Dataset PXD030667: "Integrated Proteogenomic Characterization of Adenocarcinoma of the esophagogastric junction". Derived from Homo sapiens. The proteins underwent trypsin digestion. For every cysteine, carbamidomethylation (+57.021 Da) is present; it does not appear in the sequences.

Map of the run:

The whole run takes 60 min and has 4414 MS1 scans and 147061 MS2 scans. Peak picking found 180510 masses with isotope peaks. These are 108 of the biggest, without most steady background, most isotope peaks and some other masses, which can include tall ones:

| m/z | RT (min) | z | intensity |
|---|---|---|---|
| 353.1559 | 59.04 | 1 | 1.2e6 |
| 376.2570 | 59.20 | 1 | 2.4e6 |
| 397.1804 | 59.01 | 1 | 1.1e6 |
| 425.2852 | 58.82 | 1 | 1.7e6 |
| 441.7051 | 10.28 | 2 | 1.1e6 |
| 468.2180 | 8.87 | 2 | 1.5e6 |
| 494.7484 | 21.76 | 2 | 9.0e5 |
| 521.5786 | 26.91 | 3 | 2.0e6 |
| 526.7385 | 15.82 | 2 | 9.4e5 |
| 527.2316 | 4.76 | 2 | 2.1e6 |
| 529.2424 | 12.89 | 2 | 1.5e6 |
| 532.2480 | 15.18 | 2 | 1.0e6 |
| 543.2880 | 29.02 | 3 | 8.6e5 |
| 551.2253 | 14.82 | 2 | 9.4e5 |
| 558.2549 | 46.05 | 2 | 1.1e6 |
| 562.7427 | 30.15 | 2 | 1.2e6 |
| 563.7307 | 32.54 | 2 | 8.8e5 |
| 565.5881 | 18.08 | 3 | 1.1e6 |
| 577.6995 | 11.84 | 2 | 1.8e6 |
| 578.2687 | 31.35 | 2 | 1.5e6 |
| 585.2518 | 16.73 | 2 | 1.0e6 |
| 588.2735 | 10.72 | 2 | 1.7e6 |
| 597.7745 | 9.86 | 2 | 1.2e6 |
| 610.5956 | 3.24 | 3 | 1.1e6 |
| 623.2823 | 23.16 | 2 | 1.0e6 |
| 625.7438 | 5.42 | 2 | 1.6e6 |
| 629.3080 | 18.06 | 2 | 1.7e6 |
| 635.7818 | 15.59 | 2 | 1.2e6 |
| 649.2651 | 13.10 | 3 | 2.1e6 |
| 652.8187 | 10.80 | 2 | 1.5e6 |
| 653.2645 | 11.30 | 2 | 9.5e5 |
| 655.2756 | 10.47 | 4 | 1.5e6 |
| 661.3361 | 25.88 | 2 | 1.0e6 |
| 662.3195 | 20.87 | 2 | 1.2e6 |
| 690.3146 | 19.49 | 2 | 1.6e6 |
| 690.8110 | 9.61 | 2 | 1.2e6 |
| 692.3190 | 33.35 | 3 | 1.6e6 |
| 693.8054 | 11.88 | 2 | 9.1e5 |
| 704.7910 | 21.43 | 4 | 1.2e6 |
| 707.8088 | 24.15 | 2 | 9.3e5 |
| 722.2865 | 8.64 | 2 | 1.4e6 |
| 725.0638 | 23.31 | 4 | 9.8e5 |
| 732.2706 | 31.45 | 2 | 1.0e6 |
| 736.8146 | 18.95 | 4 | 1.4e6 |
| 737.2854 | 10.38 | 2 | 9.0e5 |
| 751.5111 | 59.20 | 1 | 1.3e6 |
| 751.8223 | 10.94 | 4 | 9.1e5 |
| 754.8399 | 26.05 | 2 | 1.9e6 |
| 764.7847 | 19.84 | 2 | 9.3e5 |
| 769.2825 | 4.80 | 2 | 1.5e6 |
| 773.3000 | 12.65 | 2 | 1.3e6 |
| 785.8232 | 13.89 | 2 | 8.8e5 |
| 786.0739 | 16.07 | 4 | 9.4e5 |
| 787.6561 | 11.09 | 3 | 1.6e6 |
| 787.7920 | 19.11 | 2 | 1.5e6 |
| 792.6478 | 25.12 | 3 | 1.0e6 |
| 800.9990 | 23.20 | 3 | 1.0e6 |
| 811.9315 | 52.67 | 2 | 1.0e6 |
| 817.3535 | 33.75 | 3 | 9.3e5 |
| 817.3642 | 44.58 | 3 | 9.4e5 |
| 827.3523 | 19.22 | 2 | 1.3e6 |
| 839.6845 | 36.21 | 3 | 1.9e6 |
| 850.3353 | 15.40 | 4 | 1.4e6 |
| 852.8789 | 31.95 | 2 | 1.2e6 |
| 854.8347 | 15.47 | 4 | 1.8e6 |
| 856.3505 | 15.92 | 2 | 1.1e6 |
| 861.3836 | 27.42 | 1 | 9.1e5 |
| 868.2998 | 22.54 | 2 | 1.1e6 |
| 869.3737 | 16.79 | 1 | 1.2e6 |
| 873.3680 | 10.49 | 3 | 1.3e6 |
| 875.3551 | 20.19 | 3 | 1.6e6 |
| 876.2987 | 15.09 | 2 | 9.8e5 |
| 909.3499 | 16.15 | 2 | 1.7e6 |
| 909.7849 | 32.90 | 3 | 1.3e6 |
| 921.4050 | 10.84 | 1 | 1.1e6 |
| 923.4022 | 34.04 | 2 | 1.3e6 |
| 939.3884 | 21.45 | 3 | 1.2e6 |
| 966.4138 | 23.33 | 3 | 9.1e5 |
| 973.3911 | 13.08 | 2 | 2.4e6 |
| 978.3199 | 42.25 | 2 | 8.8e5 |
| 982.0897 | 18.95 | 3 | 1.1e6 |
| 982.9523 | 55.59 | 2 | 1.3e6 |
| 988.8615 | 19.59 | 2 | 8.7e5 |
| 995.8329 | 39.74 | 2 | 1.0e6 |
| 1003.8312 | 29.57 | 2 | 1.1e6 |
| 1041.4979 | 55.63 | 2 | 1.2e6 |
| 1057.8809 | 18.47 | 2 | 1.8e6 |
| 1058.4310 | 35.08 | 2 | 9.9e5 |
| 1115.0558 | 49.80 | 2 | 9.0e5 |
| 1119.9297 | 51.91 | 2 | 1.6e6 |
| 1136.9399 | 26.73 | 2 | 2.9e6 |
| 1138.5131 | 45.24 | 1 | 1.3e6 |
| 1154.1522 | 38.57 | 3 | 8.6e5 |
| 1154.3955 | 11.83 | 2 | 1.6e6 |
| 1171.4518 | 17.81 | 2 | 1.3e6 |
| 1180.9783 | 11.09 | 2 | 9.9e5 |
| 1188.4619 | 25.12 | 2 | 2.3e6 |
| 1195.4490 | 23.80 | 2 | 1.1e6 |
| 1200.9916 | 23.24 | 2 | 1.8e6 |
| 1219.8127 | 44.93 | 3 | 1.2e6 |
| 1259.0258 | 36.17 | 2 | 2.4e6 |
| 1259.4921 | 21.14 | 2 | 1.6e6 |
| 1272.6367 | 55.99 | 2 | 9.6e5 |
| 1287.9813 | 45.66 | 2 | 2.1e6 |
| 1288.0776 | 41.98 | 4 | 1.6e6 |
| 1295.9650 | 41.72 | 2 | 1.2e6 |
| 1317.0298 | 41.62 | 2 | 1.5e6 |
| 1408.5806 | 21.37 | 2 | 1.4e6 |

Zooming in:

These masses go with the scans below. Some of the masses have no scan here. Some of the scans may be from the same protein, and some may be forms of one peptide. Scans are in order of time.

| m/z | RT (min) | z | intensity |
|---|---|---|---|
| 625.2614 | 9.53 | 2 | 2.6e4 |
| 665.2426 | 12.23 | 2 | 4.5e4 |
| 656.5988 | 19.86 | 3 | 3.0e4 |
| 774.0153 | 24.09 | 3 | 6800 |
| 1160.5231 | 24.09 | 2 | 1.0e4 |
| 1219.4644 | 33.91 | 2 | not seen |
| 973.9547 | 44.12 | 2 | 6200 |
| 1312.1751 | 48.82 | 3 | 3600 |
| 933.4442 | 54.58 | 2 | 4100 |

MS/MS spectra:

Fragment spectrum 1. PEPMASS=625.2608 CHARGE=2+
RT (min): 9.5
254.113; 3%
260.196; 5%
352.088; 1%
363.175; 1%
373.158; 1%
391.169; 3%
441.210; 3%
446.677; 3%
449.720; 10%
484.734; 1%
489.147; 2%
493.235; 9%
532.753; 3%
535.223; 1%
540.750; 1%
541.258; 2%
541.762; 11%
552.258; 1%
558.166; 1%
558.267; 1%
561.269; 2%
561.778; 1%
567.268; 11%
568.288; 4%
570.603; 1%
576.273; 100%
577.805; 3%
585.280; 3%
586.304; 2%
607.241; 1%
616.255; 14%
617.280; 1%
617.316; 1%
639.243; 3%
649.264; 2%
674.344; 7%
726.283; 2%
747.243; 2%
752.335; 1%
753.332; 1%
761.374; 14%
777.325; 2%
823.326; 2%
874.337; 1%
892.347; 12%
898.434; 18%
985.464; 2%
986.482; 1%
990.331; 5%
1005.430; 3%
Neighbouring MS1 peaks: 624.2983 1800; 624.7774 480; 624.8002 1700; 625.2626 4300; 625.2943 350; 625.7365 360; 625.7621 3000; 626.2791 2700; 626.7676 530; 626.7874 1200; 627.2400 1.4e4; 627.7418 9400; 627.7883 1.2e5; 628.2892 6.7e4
Peptide matches:
1) S[+79.9663]PSHSGNAGDLK 0.99
Ions assigned: [(576.273, "parent-98^2+"), (898.434, "y(9)"), (761.374, "y(8)"), (616.255, "parent-18^2+"), (892.347, "b(10)-98"), (541.762, "y(11)^2+"), (449.720, "y(9)^2+"), (493.235, "y(10)^2+"), (674.344, "y(7)"), (260.196, "y(2)"), (990.331, "b(10)"), (1005.430, "b(11)-98"), (532.753, "y(11)-18^2+"), (254.113, "b(3)-98"), (446.677, "b(10)-98^2+"), (441.210, "y(9)-17^2+"), (391.169, "b(4)-98"), (489.147, "b(4)"), (777.325, "b(9)-98"), (649.264, "b(7)-98"), (985.464, "y(10)"), (747.243, "b(7)"), (352.088, "b(3)"), (535.223, "b(6)-98"), (617.316, "y(6)"), (558.166, "b(5)-18")]

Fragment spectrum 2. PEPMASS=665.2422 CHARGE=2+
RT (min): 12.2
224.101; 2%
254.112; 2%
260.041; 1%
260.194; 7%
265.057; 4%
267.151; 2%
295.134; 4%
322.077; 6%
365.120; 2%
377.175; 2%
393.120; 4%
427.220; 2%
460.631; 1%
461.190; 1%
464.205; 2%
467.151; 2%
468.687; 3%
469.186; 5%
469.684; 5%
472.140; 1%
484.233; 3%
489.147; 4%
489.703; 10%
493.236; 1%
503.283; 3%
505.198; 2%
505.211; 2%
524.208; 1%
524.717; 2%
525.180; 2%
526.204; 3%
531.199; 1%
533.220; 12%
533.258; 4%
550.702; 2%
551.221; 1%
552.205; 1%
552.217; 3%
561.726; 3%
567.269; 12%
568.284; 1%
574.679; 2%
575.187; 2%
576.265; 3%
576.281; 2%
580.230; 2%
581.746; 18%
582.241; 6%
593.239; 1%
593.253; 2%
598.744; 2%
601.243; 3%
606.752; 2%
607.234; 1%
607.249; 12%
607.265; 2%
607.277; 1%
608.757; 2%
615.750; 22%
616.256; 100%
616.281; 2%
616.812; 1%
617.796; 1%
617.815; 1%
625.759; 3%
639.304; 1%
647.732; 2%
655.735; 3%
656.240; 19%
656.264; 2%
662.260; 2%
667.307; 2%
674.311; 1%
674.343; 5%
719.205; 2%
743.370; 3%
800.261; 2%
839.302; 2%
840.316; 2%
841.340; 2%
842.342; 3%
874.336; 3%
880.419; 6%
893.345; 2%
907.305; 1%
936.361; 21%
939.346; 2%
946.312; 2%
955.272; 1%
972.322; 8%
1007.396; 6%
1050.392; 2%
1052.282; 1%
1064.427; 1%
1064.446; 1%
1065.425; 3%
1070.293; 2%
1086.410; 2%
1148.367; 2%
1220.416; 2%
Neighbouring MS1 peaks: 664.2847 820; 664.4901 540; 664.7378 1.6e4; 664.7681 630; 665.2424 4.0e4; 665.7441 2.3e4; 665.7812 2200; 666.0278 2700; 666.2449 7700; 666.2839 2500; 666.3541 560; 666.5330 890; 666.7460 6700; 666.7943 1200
Relative to scan 1, this peptide measures about 79.96 Da heavier. The peaks in common include that scan's b(4), y(2) and y(7). Shifted by that mass, divided by the ion's charge: that scan's b(10) to 1070.293, y(8) to 841.340, y(9)^2+ to 489.703, y(10) to 1065.425, y(10)^2+ to 533.220.
Peptide matches:
1) S[+79.9663]PSHS[+79.9663]GNAGDLK 0.99
Ions assigned: [(616.256, "parent-98^2+"), (656.240, "parent-18^2+"), (581.746, "y(11)^2+"), (533.220, "y(10)^2+"), (489.703, "y(9)^2+"), (972.322, "b(10)-98"), (260.194, "y(2)"), (880.419, "y(9)-98"), (674.343, "y(7)"), (489.147, "b(4)"), (265.057, "b(2)"), (503.283, "y(5)"), (1065.425, "y(10)"), (484.233, "y(10)-98^2+"), (743.370, "y(8)-98"), (254.112, "b(3)-98"), (1070.293, "b(10)"), (841.340, "y(8)"), (365.120, "b(7)-98^2+"), (800.261, "b(8)-98"), (1052.282, "b(10)-18"), (524.208, "y(10)-18^2+"), (955.272, "b(9)")]

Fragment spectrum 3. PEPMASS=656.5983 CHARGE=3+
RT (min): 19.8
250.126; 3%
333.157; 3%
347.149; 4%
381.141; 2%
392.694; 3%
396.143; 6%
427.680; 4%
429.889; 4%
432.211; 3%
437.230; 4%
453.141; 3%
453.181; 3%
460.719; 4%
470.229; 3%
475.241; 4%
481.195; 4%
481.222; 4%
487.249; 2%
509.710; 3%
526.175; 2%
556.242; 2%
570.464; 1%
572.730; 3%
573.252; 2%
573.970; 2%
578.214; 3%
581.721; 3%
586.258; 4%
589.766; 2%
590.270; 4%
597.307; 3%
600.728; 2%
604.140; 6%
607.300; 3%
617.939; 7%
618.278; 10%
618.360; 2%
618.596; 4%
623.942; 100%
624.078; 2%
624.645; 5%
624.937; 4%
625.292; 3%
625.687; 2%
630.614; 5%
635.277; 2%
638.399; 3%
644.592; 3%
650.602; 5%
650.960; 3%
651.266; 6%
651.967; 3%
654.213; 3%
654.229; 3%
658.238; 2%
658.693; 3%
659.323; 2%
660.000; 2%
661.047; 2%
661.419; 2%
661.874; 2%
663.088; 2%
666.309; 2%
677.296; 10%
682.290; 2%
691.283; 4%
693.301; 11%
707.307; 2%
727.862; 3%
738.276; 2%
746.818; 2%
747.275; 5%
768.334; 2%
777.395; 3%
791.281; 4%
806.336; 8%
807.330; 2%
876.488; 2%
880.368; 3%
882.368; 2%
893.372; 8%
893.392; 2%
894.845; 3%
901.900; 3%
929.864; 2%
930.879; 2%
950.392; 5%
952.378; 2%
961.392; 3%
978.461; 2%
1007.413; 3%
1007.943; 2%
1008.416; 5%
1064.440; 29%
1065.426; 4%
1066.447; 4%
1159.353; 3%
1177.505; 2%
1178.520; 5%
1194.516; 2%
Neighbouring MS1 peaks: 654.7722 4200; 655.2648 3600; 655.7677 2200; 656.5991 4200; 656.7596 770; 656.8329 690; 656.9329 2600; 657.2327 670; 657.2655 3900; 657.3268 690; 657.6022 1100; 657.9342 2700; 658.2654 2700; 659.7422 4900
Peptide matches:
1) S[+79.9663]NSREHLGGGSESDNWR 0.60
2) SNS[+79.9663]REHLGGGSESDNWR 0.40
These differ only in where the modification sits.
Ions assigned, assuming the first: [(623.942, "parent-98^3+"), (1064.440, "y(10)"), (693.301, "b(6)-98"), (677.296, "y(5)"), (893.372, "y(7)"), (806.336, "y(6)"), (396.143, "b(6)^2+"), (950.392, "y(8)"), (747.275, "b(14)^2+"), (650.602, "parent-18^3+"), (590.270, "y(4)"), (791.281, "b(6)"), (460.719, "b(9)-98^2+"), (475.241, "y(3)"), (481.195, "b(8)^2+"), (572.730, "b(11)-18^2+"), (432.211, "b(8)-98^2+"), (654.229, "b(5)"), (961.392, "b(8)"), (509.710, "b(9)^2+"), (1007.413, "y(9)"), (738.276, "b(14)-18^2+"), (573.252, "y(4)-17"), (1177.505, "y(11)"), (556.242, "b(5)-98")]

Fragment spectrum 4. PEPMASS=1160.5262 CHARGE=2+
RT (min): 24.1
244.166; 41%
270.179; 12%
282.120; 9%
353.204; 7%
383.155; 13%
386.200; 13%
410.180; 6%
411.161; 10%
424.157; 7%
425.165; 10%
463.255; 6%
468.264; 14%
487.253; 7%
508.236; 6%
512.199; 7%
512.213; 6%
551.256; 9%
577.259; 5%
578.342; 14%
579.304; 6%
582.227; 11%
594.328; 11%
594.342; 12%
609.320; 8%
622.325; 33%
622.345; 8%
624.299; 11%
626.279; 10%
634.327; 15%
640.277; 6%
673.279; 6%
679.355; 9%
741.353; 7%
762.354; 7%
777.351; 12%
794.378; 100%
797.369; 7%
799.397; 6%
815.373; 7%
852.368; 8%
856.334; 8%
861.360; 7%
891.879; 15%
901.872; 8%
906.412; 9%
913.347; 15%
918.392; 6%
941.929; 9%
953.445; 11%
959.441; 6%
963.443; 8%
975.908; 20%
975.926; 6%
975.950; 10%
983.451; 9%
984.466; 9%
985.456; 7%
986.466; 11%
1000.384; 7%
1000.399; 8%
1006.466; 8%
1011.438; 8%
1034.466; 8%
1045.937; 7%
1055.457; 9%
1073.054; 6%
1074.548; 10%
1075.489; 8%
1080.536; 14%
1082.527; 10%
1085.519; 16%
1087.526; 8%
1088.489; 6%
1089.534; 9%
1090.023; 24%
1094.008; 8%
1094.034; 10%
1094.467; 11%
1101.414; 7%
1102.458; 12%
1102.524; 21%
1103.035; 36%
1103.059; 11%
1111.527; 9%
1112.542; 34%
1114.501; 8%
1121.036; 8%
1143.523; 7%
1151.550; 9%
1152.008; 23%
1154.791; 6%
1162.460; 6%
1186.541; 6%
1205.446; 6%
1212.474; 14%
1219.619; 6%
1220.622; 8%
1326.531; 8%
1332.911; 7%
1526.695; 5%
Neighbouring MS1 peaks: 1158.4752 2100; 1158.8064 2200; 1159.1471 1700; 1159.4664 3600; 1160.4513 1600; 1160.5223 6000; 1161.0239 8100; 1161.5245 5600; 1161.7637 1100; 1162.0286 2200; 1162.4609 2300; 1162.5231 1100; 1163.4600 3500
Peptide matches:
1) VLSANHGDPSIQTSGSEQTS[+79.9663]PK 0.98
Ions assigned: [(794.378, "b(8)"), (244.166, "y(2)"), (622.325, "b(6)"), (1152.008, "parent-17^2+"), (1212.474, "y(11)-17"), (777.351, "b(8)-17"), (1102.458, "y(21)-17^2+"), (411.161, "y(3)"), (679.355, "b(7)"), (1111.527, "parent-98^2+"), (1000.399, "y(9)"), (1220.622, "b(12) M+1"), (856.334, "y(7)"), (1045.937, "y(20)-17^2+"), (424.157, "internal NHGD"), (815.373, "y(8)-98"), (640.277, "y(5)"), (410.180, "internal SANH"), (918.392, "y(17)^2+"), (512.213, "y(4)"), (1219.619, "b(12)"), (1526.695, "y(14)")]

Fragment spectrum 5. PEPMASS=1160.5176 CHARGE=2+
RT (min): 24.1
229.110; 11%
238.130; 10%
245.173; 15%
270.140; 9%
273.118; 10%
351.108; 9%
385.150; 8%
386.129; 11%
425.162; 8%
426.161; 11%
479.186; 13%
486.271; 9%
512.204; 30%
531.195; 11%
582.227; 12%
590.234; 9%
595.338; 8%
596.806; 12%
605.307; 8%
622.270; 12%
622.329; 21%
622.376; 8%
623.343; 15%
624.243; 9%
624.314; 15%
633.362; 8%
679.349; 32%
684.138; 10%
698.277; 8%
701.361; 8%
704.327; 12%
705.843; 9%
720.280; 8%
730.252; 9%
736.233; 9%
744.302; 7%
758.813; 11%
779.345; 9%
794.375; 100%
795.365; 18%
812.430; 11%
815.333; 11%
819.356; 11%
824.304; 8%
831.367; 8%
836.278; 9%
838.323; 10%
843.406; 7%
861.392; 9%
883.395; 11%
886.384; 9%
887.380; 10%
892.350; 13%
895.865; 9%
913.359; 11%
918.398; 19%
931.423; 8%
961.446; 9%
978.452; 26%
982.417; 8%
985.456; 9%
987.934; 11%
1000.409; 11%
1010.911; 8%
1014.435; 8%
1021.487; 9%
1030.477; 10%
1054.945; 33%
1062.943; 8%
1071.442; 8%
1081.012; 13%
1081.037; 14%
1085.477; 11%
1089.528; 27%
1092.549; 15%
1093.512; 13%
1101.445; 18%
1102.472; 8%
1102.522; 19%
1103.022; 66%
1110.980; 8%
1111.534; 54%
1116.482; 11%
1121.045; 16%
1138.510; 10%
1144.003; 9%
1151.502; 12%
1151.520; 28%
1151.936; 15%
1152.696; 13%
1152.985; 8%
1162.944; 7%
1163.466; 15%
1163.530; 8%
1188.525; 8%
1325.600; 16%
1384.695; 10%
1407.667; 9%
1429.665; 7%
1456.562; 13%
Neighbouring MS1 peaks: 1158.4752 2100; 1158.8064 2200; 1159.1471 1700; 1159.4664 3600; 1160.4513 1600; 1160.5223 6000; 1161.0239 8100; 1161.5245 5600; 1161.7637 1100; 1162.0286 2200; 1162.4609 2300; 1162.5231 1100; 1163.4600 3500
The same precursor as scan 4 and at about the same time. Shared peaks include scan 4's b(6), b(7), b(8), y(4), y(9) and y(17)^2+.
Peptide matches:
1) VLSANHGDPSIQTSGSEQTS[+79.9663]PK 0.70
2) VLSANHGDPSIQTSGSEQT[+79.9663]SPK 0.15
These differ only in where the modification sits.
Ions assigned, assuming the first: [(794.375, "b(8)"), (1111.534, "parent-98^2+"), (679.349, "b(7)"), (512.204, "y(4)"), (1151.520, "parent-18^2+"), (978.452, "b(10)"), (622.329, "b(6)"), (918.398, "y(17)^2+"), (1101.445, "y(10)"), (622.270, "y(5)-18"), (1000.409, "y(9)"), (913.359, "y(8)"), (273.118, "internal SAN"), (838.323, "y(7)-18"), (1407.667, "b(14)"), (961.446, "b(10)-17"), (605.307, "b(6)-17"), (1102.472, "y(21)-17^2+"), (1110.980, "y(21)^2+")]

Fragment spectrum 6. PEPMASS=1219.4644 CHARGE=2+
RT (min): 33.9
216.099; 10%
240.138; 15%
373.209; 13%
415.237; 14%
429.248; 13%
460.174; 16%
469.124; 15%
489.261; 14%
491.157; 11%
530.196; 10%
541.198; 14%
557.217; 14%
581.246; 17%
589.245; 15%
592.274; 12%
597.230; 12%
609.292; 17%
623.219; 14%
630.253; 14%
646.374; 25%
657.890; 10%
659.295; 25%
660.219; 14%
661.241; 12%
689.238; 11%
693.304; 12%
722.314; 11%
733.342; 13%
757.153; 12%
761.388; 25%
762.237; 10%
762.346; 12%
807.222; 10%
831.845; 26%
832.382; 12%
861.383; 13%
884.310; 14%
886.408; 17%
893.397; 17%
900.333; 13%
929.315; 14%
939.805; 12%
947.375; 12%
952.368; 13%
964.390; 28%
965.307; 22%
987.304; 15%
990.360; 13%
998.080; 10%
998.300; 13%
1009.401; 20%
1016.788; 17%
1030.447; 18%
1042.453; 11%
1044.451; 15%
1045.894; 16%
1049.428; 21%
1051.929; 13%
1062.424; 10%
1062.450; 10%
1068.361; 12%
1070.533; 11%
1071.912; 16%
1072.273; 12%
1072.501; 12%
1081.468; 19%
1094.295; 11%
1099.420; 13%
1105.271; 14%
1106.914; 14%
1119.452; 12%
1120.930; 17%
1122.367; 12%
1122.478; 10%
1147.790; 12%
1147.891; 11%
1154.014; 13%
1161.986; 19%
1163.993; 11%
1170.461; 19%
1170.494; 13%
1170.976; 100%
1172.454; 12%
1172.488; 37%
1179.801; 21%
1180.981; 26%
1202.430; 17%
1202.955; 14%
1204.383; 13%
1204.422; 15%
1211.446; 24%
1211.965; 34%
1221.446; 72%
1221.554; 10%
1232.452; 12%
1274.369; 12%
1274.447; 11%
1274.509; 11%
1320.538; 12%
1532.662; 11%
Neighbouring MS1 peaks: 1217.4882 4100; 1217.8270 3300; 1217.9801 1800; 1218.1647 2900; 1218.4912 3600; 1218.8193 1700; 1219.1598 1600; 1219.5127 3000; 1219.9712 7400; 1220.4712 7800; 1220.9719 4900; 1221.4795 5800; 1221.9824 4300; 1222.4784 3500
Peptide matches:
1) [+42.0106]-MAAQGEPGY[+79.9663]LAAQS[+79.9663]DPGSNSER 0.25
Ions assigned: [(630.253, "b(6)"), (861.383, "y(8)"), (1170.494, "parent-98^2+"), (592.274, "y(5)")]

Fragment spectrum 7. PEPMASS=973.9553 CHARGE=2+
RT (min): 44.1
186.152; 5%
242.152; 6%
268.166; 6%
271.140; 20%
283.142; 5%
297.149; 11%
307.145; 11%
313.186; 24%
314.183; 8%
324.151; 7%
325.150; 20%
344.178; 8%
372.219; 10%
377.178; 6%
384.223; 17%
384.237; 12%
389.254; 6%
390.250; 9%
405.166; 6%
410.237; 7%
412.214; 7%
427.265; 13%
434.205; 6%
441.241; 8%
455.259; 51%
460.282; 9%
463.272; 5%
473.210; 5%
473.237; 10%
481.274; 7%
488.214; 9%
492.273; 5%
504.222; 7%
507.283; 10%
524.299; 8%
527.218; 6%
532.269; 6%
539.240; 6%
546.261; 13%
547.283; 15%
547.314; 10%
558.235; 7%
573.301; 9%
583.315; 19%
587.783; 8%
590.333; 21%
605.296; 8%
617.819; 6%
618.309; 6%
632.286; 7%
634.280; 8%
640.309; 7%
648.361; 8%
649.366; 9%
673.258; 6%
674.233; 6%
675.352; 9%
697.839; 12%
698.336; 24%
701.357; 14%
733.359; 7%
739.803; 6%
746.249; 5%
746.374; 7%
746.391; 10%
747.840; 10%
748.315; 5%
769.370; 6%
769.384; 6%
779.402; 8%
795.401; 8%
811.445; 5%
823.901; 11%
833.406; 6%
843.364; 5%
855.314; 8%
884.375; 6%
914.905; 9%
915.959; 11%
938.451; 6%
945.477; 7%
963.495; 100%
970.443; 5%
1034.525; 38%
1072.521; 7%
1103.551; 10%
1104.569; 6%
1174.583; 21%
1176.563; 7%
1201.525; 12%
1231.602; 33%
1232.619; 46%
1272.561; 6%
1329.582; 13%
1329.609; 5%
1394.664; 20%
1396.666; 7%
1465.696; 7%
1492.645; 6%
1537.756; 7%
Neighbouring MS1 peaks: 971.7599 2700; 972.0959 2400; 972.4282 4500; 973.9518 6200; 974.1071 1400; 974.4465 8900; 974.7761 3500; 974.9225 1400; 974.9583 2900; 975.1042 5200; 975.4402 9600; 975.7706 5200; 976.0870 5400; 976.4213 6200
Peptide matches:
1) ALQAAYGAS[+79.9663]APSMTSATLR 0.99
Ions assigned: [(963.495, "y(9)"), (455.259, "b(5)"), (1034.525, "y(10)"), (1231.602, "y(13)-98"), (313.186, "b(3)"), (1174.583, "y(12)-98"), (271.140, "internal QAA"), (1394.664, "y(14)-98"), (384.223, "b(4)"), (1329.582, "y(13)"), (427.265, "a(5)"), (1201.525, "y(11)"), (697.839, "y(14)-98^2+"), (1103.551, "y(11)-98"), (746.391, "b(8)"), (547.314, "y(5)"), (372.219, "y(3)-17"), (473.237, "y(9)-18^2+"), (460.282, "y(4)"), (675.352, "b(7)"), (779.402, "y(7)"), (648.361, "y(6)"), (945.477, "y(9)-18"), (1465.696, "y(15)-98"), (733.359, "y(15)-98^2+"), (389.254, "y(3)"), (1492.645, "y(14)"), (938.451, "y(18)^2+"), (434.205, "internal QAAY"), (1272.561, "y(12)")]

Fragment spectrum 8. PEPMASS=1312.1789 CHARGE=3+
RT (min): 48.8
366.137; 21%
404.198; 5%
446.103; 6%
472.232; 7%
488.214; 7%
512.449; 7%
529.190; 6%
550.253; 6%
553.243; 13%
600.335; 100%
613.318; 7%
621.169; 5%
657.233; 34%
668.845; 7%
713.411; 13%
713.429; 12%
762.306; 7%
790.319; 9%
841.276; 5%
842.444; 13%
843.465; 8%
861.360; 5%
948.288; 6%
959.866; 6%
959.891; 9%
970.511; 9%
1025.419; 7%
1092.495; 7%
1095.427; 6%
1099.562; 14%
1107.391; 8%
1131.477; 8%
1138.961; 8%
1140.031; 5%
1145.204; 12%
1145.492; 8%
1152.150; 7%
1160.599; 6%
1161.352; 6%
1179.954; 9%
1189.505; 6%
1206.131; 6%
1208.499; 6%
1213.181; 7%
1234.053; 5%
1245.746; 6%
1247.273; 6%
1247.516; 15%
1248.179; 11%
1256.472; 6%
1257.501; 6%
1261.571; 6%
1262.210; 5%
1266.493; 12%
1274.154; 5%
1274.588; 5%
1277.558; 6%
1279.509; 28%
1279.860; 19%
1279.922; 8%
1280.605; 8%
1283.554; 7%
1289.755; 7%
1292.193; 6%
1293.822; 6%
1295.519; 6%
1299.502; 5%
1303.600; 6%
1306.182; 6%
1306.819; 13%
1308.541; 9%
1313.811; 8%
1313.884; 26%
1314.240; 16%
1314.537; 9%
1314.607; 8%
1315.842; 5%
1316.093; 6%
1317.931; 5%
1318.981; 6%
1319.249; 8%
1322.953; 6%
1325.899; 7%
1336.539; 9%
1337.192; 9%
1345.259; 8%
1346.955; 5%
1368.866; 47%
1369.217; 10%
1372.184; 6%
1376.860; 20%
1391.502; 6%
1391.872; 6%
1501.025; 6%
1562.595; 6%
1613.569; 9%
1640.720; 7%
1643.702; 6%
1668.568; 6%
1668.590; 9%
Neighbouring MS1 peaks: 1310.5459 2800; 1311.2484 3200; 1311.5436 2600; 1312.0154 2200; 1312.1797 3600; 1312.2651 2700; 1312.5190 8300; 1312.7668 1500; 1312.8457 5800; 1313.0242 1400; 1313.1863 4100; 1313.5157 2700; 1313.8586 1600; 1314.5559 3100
Peptide matches: no peptide assigned

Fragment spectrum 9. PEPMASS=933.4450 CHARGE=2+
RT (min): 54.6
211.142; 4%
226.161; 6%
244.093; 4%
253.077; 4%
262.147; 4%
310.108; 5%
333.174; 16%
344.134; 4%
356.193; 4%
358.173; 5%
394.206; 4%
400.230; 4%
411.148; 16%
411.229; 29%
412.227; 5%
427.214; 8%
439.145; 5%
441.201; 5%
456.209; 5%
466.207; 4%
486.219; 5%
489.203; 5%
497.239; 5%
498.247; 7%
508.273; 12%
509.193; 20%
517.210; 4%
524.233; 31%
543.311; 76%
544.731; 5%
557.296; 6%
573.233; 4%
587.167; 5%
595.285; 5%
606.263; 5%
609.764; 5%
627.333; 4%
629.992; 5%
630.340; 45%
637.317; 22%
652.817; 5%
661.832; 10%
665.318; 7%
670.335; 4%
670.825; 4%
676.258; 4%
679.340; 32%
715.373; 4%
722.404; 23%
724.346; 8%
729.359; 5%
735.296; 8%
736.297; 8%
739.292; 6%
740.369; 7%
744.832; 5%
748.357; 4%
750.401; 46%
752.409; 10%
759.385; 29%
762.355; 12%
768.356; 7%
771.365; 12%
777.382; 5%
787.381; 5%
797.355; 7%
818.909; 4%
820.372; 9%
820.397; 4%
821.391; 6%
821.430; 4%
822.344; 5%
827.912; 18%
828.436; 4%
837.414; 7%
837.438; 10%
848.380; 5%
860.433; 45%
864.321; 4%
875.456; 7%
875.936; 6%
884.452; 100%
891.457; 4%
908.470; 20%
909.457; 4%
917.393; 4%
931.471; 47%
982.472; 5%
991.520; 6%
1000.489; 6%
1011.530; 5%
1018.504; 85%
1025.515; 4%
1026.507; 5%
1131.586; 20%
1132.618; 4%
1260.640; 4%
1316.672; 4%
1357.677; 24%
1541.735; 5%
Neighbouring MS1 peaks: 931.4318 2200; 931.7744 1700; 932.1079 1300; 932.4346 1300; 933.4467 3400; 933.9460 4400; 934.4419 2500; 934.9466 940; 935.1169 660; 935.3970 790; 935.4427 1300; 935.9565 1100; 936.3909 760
Peptide matches:
1) LLS[+79.9663]DPELSATESPLADK 0.99
Ions assigned: [(884.452, "parent-98^2+"), (1018.504, "y(10)"), (543.311, "y(5)"), (931.471, "y(9)"), (750.401, "b(7)-98"), (630.340, "y(6)"), (860.433, "y(8)"), (679.340, "y(13)^2+"), (411.229, "b(4)-98"), (759.385, "y(7)"), (1357.677, "y(13)"), (637.317, "b(6)-98"), (1131.586, "y(11)"), (908.470, "b(9)-98"), (509.193, "b(4)"), (827.912, "y(16)-98^2+"), (333.174, "y(3)"), (508.273, "b(5)-98"), (771.365, "y(15)-98^2+"), (837.438, "b(8)-98"), (735.296, "b(6)"), (1000.489, "y(10)-18"), (557.296, "y(11)-18^2+"), (848.380, "b(7)"), (1541.735, "y(15)-98"), (670.335, "y(13)-18^2+"), (670.825, "y(13)-17^2+"), (917.393, "b(8)-18"), (1260.640, "y(12)"), (211.142, "internal PL")]

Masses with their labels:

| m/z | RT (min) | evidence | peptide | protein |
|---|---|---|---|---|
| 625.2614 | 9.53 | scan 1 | S[+79.9663]PSHSGNAGDLK | BICC1 |
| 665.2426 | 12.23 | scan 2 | S[+79.9663]PSHS[+79.9663]GNAGDLK | BICC1 |
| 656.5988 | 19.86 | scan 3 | S[+79.9663]NSREHLGGGSESDNWR (site uncertain) | BICC1 |
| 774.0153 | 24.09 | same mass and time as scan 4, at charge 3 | VLSANHGDPSIQTSGSEQTS[+79.9663]PK | BICC1 |
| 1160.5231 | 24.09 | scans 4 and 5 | VLSANHGDPSIQTSGSEQTS[+79.9663]PK | BICC1 |
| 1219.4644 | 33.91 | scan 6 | [+42.0106]-MAAQGEPGY[+79.9663]LAAQS[+79.9663]DPGSNSER (only a guess) | BICC1, if the peptide is right |
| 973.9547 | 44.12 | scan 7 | ALQAAYGAS[+79.9663]APSMTSATLR | AKR7A3 |
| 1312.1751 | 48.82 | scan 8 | unknown | - |
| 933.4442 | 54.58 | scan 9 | LLS[+79.9663]DPELSATESPLADK | BICC1 |

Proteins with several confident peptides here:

- Scans 1, 2, 3, 4, 5 and 9: 4 peptides of Protein bicaudal C homolog 1 (BICC1, Q9H694). These scans cover residues 593-614, 633-644, 677-693 and 801-817 of its 974 residues. Scan 6 may belong here too.